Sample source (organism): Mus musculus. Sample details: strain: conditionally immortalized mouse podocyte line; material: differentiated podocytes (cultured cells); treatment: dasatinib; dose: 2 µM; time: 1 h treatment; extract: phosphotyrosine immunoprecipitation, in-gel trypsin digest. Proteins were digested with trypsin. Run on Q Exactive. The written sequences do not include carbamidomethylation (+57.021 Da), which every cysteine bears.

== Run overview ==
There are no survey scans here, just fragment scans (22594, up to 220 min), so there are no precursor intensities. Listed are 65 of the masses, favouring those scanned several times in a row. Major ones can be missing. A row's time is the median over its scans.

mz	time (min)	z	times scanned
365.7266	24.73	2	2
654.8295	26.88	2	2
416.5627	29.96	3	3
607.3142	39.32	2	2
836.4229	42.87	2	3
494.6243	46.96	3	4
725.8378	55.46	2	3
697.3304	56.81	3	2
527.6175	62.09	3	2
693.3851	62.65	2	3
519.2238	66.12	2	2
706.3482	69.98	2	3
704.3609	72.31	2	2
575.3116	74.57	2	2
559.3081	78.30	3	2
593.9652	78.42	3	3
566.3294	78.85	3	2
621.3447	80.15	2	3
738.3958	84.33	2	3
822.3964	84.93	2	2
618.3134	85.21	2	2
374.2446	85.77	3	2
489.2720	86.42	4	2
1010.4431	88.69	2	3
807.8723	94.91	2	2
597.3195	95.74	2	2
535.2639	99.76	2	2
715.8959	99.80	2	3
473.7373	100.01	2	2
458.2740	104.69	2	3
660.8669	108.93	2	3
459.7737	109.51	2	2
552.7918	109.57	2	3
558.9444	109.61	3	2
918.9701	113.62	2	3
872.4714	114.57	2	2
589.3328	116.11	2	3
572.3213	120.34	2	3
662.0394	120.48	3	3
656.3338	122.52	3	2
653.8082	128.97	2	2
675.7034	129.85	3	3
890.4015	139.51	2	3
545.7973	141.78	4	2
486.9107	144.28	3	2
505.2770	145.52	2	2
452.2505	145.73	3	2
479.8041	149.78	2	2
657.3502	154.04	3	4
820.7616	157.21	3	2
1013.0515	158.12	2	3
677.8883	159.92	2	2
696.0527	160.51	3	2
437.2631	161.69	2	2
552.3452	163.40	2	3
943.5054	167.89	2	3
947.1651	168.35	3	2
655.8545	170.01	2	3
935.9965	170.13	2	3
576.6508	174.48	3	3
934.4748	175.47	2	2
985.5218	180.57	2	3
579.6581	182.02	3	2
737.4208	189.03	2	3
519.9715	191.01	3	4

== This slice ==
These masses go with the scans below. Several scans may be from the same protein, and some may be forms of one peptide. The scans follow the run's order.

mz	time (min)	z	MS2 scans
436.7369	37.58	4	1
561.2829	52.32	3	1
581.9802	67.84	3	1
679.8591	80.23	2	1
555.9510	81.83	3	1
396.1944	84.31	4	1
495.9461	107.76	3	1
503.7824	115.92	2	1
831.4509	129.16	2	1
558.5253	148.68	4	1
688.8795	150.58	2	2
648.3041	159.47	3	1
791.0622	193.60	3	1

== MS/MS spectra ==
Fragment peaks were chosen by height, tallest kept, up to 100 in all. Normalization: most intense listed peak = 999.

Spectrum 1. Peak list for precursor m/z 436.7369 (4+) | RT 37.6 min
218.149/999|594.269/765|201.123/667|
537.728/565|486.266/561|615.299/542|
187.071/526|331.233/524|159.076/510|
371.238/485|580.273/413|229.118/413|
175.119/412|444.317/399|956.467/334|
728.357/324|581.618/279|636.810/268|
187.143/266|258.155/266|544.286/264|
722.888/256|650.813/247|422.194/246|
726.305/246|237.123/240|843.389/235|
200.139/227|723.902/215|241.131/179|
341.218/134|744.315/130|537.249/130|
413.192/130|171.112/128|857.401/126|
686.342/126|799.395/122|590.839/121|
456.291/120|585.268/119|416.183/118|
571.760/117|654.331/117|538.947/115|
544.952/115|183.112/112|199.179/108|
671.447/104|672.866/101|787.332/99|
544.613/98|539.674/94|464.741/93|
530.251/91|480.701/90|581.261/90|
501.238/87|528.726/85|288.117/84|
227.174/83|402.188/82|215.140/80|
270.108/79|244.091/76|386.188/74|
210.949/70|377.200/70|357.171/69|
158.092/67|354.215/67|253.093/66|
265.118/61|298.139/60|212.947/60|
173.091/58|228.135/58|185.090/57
What each peak is:
171.112 → b2
200.139 → y2-H2O
201.123 → y2-NH3
218.149 → y2
270.108 → int(GET-H2O)
288.117 → int(GET)
331.233 → y3
341.218 → int(NII)
444.317 → y4
537.249 → b9++
544.286 → y14+++
585.268 → b10-H2O++
590.839 → y10++
594.269 → b10++
650.813 → b11++
671.447 → y6
722.888 → y12++
Rank 1: LGETYKDHENIIIAK, firm, 99%
From: Protein disulfide-isomerase (P4hb, P09103)

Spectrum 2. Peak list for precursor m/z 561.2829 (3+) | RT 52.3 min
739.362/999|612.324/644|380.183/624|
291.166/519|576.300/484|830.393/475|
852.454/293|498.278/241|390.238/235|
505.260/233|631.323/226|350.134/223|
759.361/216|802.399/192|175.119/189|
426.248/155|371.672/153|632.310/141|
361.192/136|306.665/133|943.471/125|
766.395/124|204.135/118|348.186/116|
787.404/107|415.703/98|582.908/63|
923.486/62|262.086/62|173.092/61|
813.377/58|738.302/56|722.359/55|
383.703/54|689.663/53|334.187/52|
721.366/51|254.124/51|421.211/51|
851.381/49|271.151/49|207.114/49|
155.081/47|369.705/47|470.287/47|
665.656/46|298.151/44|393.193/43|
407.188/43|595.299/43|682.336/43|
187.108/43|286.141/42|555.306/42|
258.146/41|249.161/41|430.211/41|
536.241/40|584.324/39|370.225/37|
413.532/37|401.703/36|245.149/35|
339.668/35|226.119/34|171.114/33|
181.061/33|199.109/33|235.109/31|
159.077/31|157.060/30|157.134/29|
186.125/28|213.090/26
What each peak is:
186.125 → y2-H2O
187.108 → y2-NH3
204.135 → y2
207.114 → int(YA-CO)
235.109 → int(YA)
254.124 → b2-NH3
262.086 → int(NM[+15.9949])
271.151 → b2
286.141 → int(ADV)
291.166 → y3
298.151 → b5-NH3++
306.665 → b5++
350.134 → int(YAD)
370.225 → b3
371.672 → b6-NH3++
380.183 → b6++
390.238 → y4
407.188 → b7-NH3++
415.703 → b7++
470.287 → a4
498.278 → b4
505.260 → y5
576.300 → y6
595.299 → b5-NH3
612.324 → b5
721.366 → y7-H2O
739.362 → y7
759.361 → b6
766.395 → b7-CH4SO
802.399 → a7
813.377 → b7-NH3
830.393 → b7
852.454 → y8
923.486 → y9
943.471 → b8
Rank 1: NRVQNM[+15.9949]ALYADVSGK, firm, 99%
From: Translocon-associated protein subunit delta (Ssr4, Q62186)

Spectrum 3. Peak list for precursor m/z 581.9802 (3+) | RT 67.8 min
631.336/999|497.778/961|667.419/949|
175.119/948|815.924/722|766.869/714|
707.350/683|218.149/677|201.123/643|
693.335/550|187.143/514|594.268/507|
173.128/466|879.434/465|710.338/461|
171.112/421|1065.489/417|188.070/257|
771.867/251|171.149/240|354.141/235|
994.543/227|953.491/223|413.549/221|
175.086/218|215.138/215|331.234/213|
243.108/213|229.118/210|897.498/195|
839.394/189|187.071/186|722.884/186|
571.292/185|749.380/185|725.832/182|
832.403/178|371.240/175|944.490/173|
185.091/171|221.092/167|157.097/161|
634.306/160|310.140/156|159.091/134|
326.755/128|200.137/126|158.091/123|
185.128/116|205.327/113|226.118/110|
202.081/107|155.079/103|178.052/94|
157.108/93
Same neutral mass as scan 1, at another charge, but 30 min later. Recurring here: that scan's b2, b10++, y2, y3 and y12++.
What each peak is:
171.112 → b2
200.137 → y2-H2O
201.123 → y2-NH3
218.149 → y2
331.234 → y3
594.268 → b10++
707.350 → b12++
722.884 → y12++
815.924 → y14++
Rank 1: LGETYKDHENIIIAK, good, 90%
From: Protein disulfide-isomerase (P4hb, P09103)

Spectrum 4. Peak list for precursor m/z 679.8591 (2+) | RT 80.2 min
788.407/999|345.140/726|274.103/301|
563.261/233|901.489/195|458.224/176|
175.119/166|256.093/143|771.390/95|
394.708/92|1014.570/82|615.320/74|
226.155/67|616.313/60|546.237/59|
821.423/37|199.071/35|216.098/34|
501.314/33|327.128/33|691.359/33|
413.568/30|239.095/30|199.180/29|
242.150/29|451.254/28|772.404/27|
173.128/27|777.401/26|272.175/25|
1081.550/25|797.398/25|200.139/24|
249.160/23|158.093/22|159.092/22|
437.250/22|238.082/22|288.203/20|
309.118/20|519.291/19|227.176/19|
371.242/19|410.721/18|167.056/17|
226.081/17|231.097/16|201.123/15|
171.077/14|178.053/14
What each peak is:
158.093 → y1-NH3
175.119 → y1
216.098 → b3
256.093 → int(GSE-H2O)
274.103 → int(GSE)
327.128 → b4-H2O
345.140 → b4
458.224 → b5
901.489 → y7
1014.570 → y8
Rank 1: AGSELRAELEQR, fair, 70%
From: Prolyl-tRNA synthetase associated domain-containing protein 1 (Prorsd1, Q9D820), if the peptide is right

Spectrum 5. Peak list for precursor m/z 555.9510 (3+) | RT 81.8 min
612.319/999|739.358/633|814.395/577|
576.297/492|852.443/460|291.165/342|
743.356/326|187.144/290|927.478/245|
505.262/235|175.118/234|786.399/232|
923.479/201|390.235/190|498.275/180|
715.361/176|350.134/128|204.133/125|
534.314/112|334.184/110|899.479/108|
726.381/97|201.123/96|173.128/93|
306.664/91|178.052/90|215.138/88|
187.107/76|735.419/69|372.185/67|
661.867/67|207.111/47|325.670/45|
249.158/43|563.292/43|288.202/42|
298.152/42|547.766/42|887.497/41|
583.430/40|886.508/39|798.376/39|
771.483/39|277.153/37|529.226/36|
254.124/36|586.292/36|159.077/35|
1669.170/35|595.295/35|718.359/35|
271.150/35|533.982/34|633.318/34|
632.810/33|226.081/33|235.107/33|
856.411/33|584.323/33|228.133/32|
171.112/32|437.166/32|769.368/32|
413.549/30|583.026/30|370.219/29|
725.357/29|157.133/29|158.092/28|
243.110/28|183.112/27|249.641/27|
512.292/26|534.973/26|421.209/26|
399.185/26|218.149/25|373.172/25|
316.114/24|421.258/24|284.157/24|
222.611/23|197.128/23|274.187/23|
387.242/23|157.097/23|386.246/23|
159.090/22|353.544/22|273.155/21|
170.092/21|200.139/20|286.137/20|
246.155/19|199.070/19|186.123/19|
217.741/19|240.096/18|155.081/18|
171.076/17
Relative to scan 2, this peptide measures about 16.00 Da lighter. Shared peaks include that scan's y2, y3, y4, y5, y6, y7, y8 and y9. Shifted by that mass, divided by the ion's charge: that scan's b6 to 743.356, b6++ to 372.185, b7 to 814.395, b8 to 927.478.
What each peak is:
186.123 → y2-H2O
187.107 → y2-NH3
200.139 → int(VQ-CO)
204.133 → y2
207.111 → int(YA-CO)
228.133 → int(VQ)
235.107 → int(YA)
249.158 → int(LY-CO)
249.641 → b4++
254.124 → b2-NH3
271.150 → b2
273.155 → y3-H2O
277.153 → int(LY)
286.137 → int(ADV)
291.165 → y3
298.152 → b5-NH3++
306.664 → b5++
350.134 → int(YAD)
370.219 → b3
372.185 → b6++
373.172 → int(ADVS)
390.235 → y4
399.185 → b7-NH3++
498.275 → b4
505.262 → y5
576.297 → y6
584.323 → a5
595.295 → b5-NH3
612.319 → b5
715.361 → a6
739.358 → y7
743.356 → b6
786.399 → a7
814.395 → b7
852.443 → y8
899.479 → a8
923.479 → y9
927.478 → b8
Rank 1: NRVQNMALYADVSGK, firm, 99%
From: Translocon-associated protein subunit delta (Ssr4, Q62186)

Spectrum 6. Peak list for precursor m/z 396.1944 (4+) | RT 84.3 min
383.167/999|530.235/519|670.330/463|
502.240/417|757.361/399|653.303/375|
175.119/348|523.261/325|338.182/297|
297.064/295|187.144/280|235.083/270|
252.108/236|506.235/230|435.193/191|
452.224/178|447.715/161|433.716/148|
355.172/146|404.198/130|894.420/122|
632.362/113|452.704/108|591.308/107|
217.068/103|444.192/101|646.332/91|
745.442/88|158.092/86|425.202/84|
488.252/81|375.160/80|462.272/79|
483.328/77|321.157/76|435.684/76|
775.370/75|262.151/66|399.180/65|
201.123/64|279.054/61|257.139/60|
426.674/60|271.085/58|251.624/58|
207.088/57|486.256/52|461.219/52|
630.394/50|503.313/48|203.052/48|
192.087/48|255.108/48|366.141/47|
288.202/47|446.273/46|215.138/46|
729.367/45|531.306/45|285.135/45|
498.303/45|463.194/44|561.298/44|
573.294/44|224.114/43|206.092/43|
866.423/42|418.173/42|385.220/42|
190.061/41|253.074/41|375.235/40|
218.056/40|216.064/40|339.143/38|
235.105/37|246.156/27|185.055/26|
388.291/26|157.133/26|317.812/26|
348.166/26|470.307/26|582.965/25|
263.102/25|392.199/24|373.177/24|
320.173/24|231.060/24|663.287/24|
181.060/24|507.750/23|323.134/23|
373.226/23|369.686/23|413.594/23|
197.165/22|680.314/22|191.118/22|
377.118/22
What each peak is:
158.092 → y1-NH3
175.119 → y1
192.087 → b3-H2O++
224.114 → int(NH-CO)
252.108 → int(NH)
257.139 → int(HF-CO)
285.135 → int(HF)
320.173 → y2-H2O
321.157 → y2-NH3
338.182 → y2
383.167 → b3-H2O
399.180 → int(NHF)
404.198 → y6++
435.193 → y3-NH3
447.715 → b7-H2O++
452.224 → y3
452.704 → y7-NH3++
461.219 → y7++
506.235 → y4-NH3
523.261 → y4
530.235 → b4-H2O
531.306 → int(RFLN)
653.303 → y5-NH3
670.330 → y5
757.361 → b6-H2O
775.370 → b6
894.420 → b7-H2O
Rank 1: EDRFLNHFANYR, firm, 99%
From: NADH dehydrogenase [ubiquinone] 1 alpha subcomplex subunit 9, mitochondrial (Ndufa9, Q9DC69)

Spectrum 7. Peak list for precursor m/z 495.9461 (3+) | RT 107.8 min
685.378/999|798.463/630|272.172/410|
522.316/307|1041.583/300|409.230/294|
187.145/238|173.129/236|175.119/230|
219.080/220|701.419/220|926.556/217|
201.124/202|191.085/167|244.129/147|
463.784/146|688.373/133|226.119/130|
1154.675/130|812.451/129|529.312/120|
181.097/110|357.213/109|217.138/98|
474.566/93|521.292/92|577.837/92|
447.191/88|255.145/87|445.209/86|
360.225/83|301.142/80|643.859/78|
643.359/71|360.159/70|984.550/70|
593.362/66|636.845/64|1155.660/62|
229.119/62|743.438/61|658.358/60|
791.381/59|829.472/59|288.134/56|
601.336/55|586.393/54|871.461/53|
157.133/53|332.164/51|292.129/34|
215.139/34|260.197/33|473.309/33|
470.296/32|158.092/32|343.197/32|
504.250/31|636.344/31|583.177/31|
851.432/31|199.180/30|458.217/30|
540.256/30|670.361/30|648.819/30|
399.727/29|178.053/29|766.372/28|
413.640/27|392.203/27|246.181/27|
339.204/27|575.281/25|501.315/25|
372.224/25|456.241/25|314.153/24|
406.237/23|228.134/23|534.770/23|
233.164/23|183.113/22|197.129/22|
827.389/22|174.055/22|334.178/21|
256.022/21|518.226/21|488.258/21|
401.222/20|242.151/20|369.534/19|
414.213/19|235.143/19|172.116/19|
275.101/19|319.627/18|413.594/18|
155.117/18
What each peak is:
158.092 → y1-NH3
173.129 → a2
175.119 → y1
183.113 → b2-H2O
191.085 → int(SM-CO)
201.124 → b2
219.080 → int(SM)
229.119 → int(LD)
244.129 → int(DK)
255.145 → y2-NH3
272.172 → y2
314.153 → b3-H2O
332.164 → b3
343.197 → y5++
357.213 → int(LDK)
360.159 → int(MLD)
392.203 → y3-NH3
409.230 → y3
414.213 → int(YIH)
447.191 → int(SMLD)
463.784 → y7++
470.296 → int(LDKI)
488.258 → int(MLDK)
521.292 → y8++
522.316 → y4
577.837 → y9++
643.359 → y10++
643.859 → y10++ iso1
670.361 → b6-H2O
685.378 → y5
688.373 → b6
798.463 → y6
926.556 → y7
1041.583 → y8
1154.675 → y9
Rank 1: ISMLDKIYIHPR, firm, 99%
From: Prothrombin (F2, P00735, Bos taurus), a common contaminant

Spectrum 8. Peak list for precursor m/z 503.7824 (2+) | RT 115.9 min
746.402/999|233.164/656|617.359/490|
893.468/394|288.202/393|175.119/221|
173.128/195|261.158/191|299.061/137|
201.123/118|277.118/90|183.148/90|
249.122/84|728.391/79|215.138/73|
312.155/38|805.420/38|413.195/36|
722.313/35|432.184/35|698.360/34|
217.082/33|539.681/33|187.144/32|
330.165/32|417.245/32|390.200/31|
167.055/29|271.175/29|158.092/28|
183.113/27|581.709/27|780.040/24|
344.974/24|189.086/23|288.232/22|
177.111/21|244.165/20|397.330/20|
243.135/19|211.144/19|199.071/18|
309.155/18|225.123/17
What each peak is:
158.092 → y1-NH3
173.128 → int(LS-CO)
175.119 → y1
183.113 → int(LS-H2O)
189.086 → int(SE-CO)
199.071 → int(SE-H2O)
201.123 → int(LS)
215.138 → int(EL-CO)
217.082 → int(SE)
225.123 → int(EL-H2O)
233.164 → a2
243.135 → int(EL)
249.122 → int(FE-CO)
261.158 → b2
271.175 → y2-NH3
277.118 → int(FE)
288.202 → y2
312.155 → int(ELS-H2O)
330.165 → int(ELS)
390.200 → b3
417.245 → y3
617.359 → y5
728.391 → y6-H2O
746.402 → y6
893.468 → y7
Rank 1: LFELSELR, firm, 99%
From: Homer protein homolog 3 (Homer3, Q99JP6)

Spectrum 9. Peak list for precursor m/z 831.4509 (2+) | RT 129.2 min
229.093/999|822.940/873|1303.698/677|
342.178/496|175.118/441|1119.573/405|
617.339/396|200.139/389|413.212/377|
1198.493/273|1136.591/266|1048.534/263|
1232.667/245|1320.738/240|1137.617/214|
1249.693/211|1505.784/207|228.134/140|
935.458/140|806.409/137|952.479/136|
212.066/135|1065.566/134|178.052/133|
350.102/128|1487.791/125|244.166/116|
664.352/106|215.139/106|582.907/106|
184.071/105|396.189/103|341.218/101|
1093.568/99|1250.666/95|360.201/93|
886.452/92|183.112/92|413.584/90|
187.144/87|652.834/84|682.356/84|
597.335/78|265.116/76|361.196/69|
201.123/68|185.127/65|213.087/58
What each peak is:
175.118 → y1
183.112 → int(VT-H2O)
185.127 → int(IA)
200.139 → int(NI-CO)
201.123 → int(VT)
212.066 → b2-NH3
228.134 → int(NI)
229.093 → b2
265.116 → int(TY)
342.178 → b3
396.189 → b4-NH3
413.212 → b4
597.335 → b6
806.409 → y6-NH3
822.940 → p-NH3++
935.458 → y7-NH3
952.479 → y7
1048.534 → y8-NH3
1065.566 → y8
1119.573 → y9-NH3
1136.591 → y9
1232.667 → y10-NH3
1249.693 → y10
1303.698 → y11-NH3
1320.738 → y11
1487.791 → b13
Rank 1: NNIALALEVTYRER, firm, 99%
From: ATP synthase peripheral stalk subunit b, mitochondrial (Atp5pb, Q9CQQ7)

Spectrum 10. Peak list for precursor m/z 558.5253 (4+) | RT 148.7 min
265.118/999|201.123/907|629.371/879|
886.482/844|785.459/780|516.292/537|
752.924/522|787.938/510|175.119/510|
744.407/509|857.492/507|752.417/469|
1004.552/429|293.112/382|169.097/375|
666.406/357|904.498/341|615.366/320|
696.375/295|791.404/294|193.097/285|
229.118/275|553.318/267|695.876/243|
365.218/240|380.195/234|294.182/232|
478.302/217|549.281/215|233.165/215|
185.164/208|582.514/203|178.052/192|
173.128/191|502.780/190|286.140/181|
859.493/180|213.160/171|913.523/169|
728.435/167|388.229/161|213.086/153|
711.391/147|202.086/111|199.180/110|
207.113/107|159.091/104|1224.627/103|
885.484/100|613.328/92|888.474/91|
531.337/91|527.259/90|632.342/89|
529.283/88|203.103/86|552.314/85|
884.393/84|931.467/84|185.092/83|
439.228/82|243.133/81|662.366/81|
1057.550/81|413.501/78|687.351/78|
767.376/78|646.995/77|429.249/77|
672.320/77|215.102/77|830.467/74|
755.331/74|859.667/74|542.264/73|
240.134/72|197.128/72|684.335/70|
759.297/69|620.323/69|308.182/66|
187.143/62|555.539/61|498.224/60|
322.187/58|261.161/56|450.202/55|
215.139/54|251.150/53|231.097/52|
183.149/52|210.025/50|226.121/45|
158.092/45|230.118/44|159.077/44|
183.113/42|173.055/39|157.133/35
What each peak is:
183.113 → y3++
265.118 → a2
293.112 → b2
294.182 → y2
308.182 → y5++
322.187 → int(HLA)
365.218 → y3
380.195 → int(LEH)
429.249 → y7++
478.302 → y4
502.780 → y8++
527.259 → int(FLEH)
615.366 → y5
646.995 → y17+++
744.407 → y6
857.492 → y7
1004.552 → y8
1224.627 → y10
Rank 1: YETEKNNGAGYFLEHLAFK, firm, 99%
From: Cytochrome b-c1 complex subunit 1, mitochondrial (Uqcrc1, Q9CZ13)

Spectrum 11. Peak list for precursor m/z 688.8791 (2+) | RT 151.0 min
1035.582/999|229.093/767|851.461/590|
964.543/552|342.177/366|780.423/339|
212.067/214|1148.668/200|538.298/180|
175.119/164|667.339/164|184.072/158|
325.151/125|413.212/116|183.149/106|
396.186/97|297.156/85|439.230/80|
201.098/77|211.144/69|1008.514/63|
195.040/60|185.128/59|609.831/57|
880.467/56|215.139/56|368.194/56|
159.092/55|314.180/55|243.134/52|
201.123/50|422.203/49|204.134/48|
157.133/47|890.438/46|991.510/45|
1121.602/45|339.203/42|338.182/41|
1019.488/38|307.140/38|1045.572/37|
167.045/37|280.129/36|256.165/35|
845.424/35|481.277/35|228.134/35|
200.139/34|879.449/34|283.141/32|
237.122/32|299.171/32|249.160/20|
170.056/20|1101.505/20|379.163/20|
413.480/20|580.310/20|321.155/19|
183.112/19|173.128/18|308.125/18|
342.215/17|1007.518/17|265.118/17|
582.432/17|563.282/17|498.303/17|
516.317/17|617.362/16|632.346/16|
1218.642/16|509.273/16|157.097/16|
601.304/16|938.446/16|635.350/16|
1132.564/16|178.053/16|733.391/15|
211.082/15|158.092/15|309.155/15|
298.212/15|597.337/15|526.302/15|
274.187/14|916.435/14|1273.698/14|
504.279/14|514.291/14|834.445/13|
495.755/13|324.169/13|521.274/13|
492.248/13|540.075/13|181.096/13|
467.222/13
Against scan 9, this peptide measures about 285.14 Da lighter. Recurring here: that scan's b2, b3, b4, b6 and y1. Shifted by that mass: that scan's y7 to 667.339 (y5 here), y8 to 780.423 (y6 here), y9 to 851.461 (y7 here), y10 to 964.543 (y8 here), y11 to 1035.582 (y9 here).
What each peak is:
157.133 → int(IA-CO)
158.092 → y1-NH3
173.128 → int(VT-CO)
175.119 → y1
183.112 → int(VT-H2O)
185.128 → int(IA)
200.139 → int(NI-CO)
201.098 → a2
201.123 → int(VT)
211.082 → b2-H2O
212.067 → b2-NH3
215.139 → int(LE-CO)
228.134 → int(NI)
229.093 → b2
237.122 → int(TY-CO)
243.134 → int(LE)
256.165 → int(ALA)
265.118 → int(TY)
298.212 → int(IAL)
299.171 → int(NIA)
314.180 → a3
321.155 → y2-NH3
324.169 → b3-H2O
325.151 → b3-NH3
338.182 → y2
342.177 → b3
396.186 → b4-NH3
413.212 → b4
422.203 → y3-NH3
439.230 → y3
498.303 → a5
509.273 → b5-NH3
521.274 → y4-NH3
526.302 → b5
538.298 → y4
580.310 → b6-NH3
597.337 → b6
667.339 → y5
780.423 → y6
851.461 → y7
964.543 → y8
1035.582 → y9
1148.668 → y10
Rank 1: NNIALALEVTYR, firm, 99%
From: ATP synthase peripheral stalk subunit b, mitochondrial (Atp5pb, Q9CQQ7)

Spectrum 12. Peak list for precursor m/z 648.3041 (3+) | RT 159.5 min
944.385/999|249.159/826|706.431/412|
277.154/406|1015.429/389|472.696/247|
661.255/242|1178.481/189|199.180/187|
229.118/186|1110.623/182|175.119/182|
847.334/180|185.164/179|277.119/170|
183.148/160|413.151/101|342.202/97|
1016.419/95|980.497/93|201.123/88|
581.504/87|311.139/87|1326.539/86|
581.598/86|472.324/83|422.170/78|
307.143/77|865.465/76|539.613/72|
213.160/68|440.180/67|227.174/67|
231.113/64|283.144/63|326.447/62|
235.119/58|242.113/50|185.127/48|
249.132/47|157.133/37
What each peak is:
185.164 → int(LV-CO)
199.180 → int(LL-CO)
201.123 → int(VE-CO)
213.160 → int(LV)
227.174 → int(LL)
229.118 → int(VE)
249.159 → a2
277.119 → int(EF)
277.154 → b2
283.144 → int(FY-CO)
307.143 → y2
311.139 → int(FY)
342.202 → int(LVE)
422.170 → int(EFY-H2O)
440.180 → int(EFY)
472.696 → y7++
661.255 → y5
847.334 → y6
944.385 → y7
1015.429 → y8
1178.481 → y9
Rank 1: YLLVEFYAPWCGHCK, firm, 99%
From: Protein disulfide-isomerase (P4hb, P09103)

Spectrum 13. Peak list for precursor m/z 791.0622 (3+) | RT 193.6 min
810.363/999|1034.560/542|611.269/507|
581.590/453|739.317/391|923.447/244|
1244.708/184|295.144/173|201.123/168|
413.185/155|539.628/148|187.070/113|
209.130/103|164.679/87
What each peak is:
187.070 → int(GE)
295.144 → b2
611.269 → y5
810.363 → y7
923.447 → y8
Rank 1: FFLEEIQLGEELLAQGDYEK, good, 90%
From: Mitochondrial import receptor subunit TOM20 homolog (Tomm20, Q9DCC8)

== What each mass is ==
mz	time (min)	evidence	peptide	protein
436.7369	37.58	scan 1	LGETYKDHENIIIAK	P4hb
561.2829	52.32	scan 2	NRVQNM[+15.9949]ALYADVSGK	Ssr4
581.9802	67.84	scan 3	LGETYKDHENIIIAK	P4hb
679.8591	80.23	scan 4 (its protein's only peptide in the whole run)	AGSELRAELEQR (uncertain)	Prorsd1, if the peptide is right (rests on one peptide)
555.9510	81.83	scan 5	NRVQNMALYADVSGK	Ssr4
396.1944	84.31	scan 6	EDRFLNHFANYR	Ndufa9
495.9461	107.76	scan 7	ISMLDKIYIHPR	F2 of Bos taurus, a contaminant
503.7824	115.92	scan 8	LFELSELR	Homer3
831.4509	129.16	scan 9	NNIALALEVTYRER	Atp5pb
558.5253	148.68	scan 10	YETEKNNGAGYFLEHLAFK	Uqcrc1
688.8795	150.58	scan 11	NNIALALEVTYR	Atp5pb
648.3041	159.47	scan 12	YLLVEFYAPWCGHCK	P4hb
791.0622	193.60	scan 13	FFLEEIQLGEELLAQGDYEK	Tomm20

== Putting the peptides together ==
- Scans 1, 3 and 12: 2 peptides of Protein disulfide-isomerase (P4hb, P09103). These scans cover residues 45-59 and 412-426 of its 509 residues.
- Scans 9 and 11: 2 peptides of ATP synthase peripheral stalk subunit b, mitochondrial (Atp5pb, Q9CQQ7). These scans cover residues 172-185 of its 256 residues.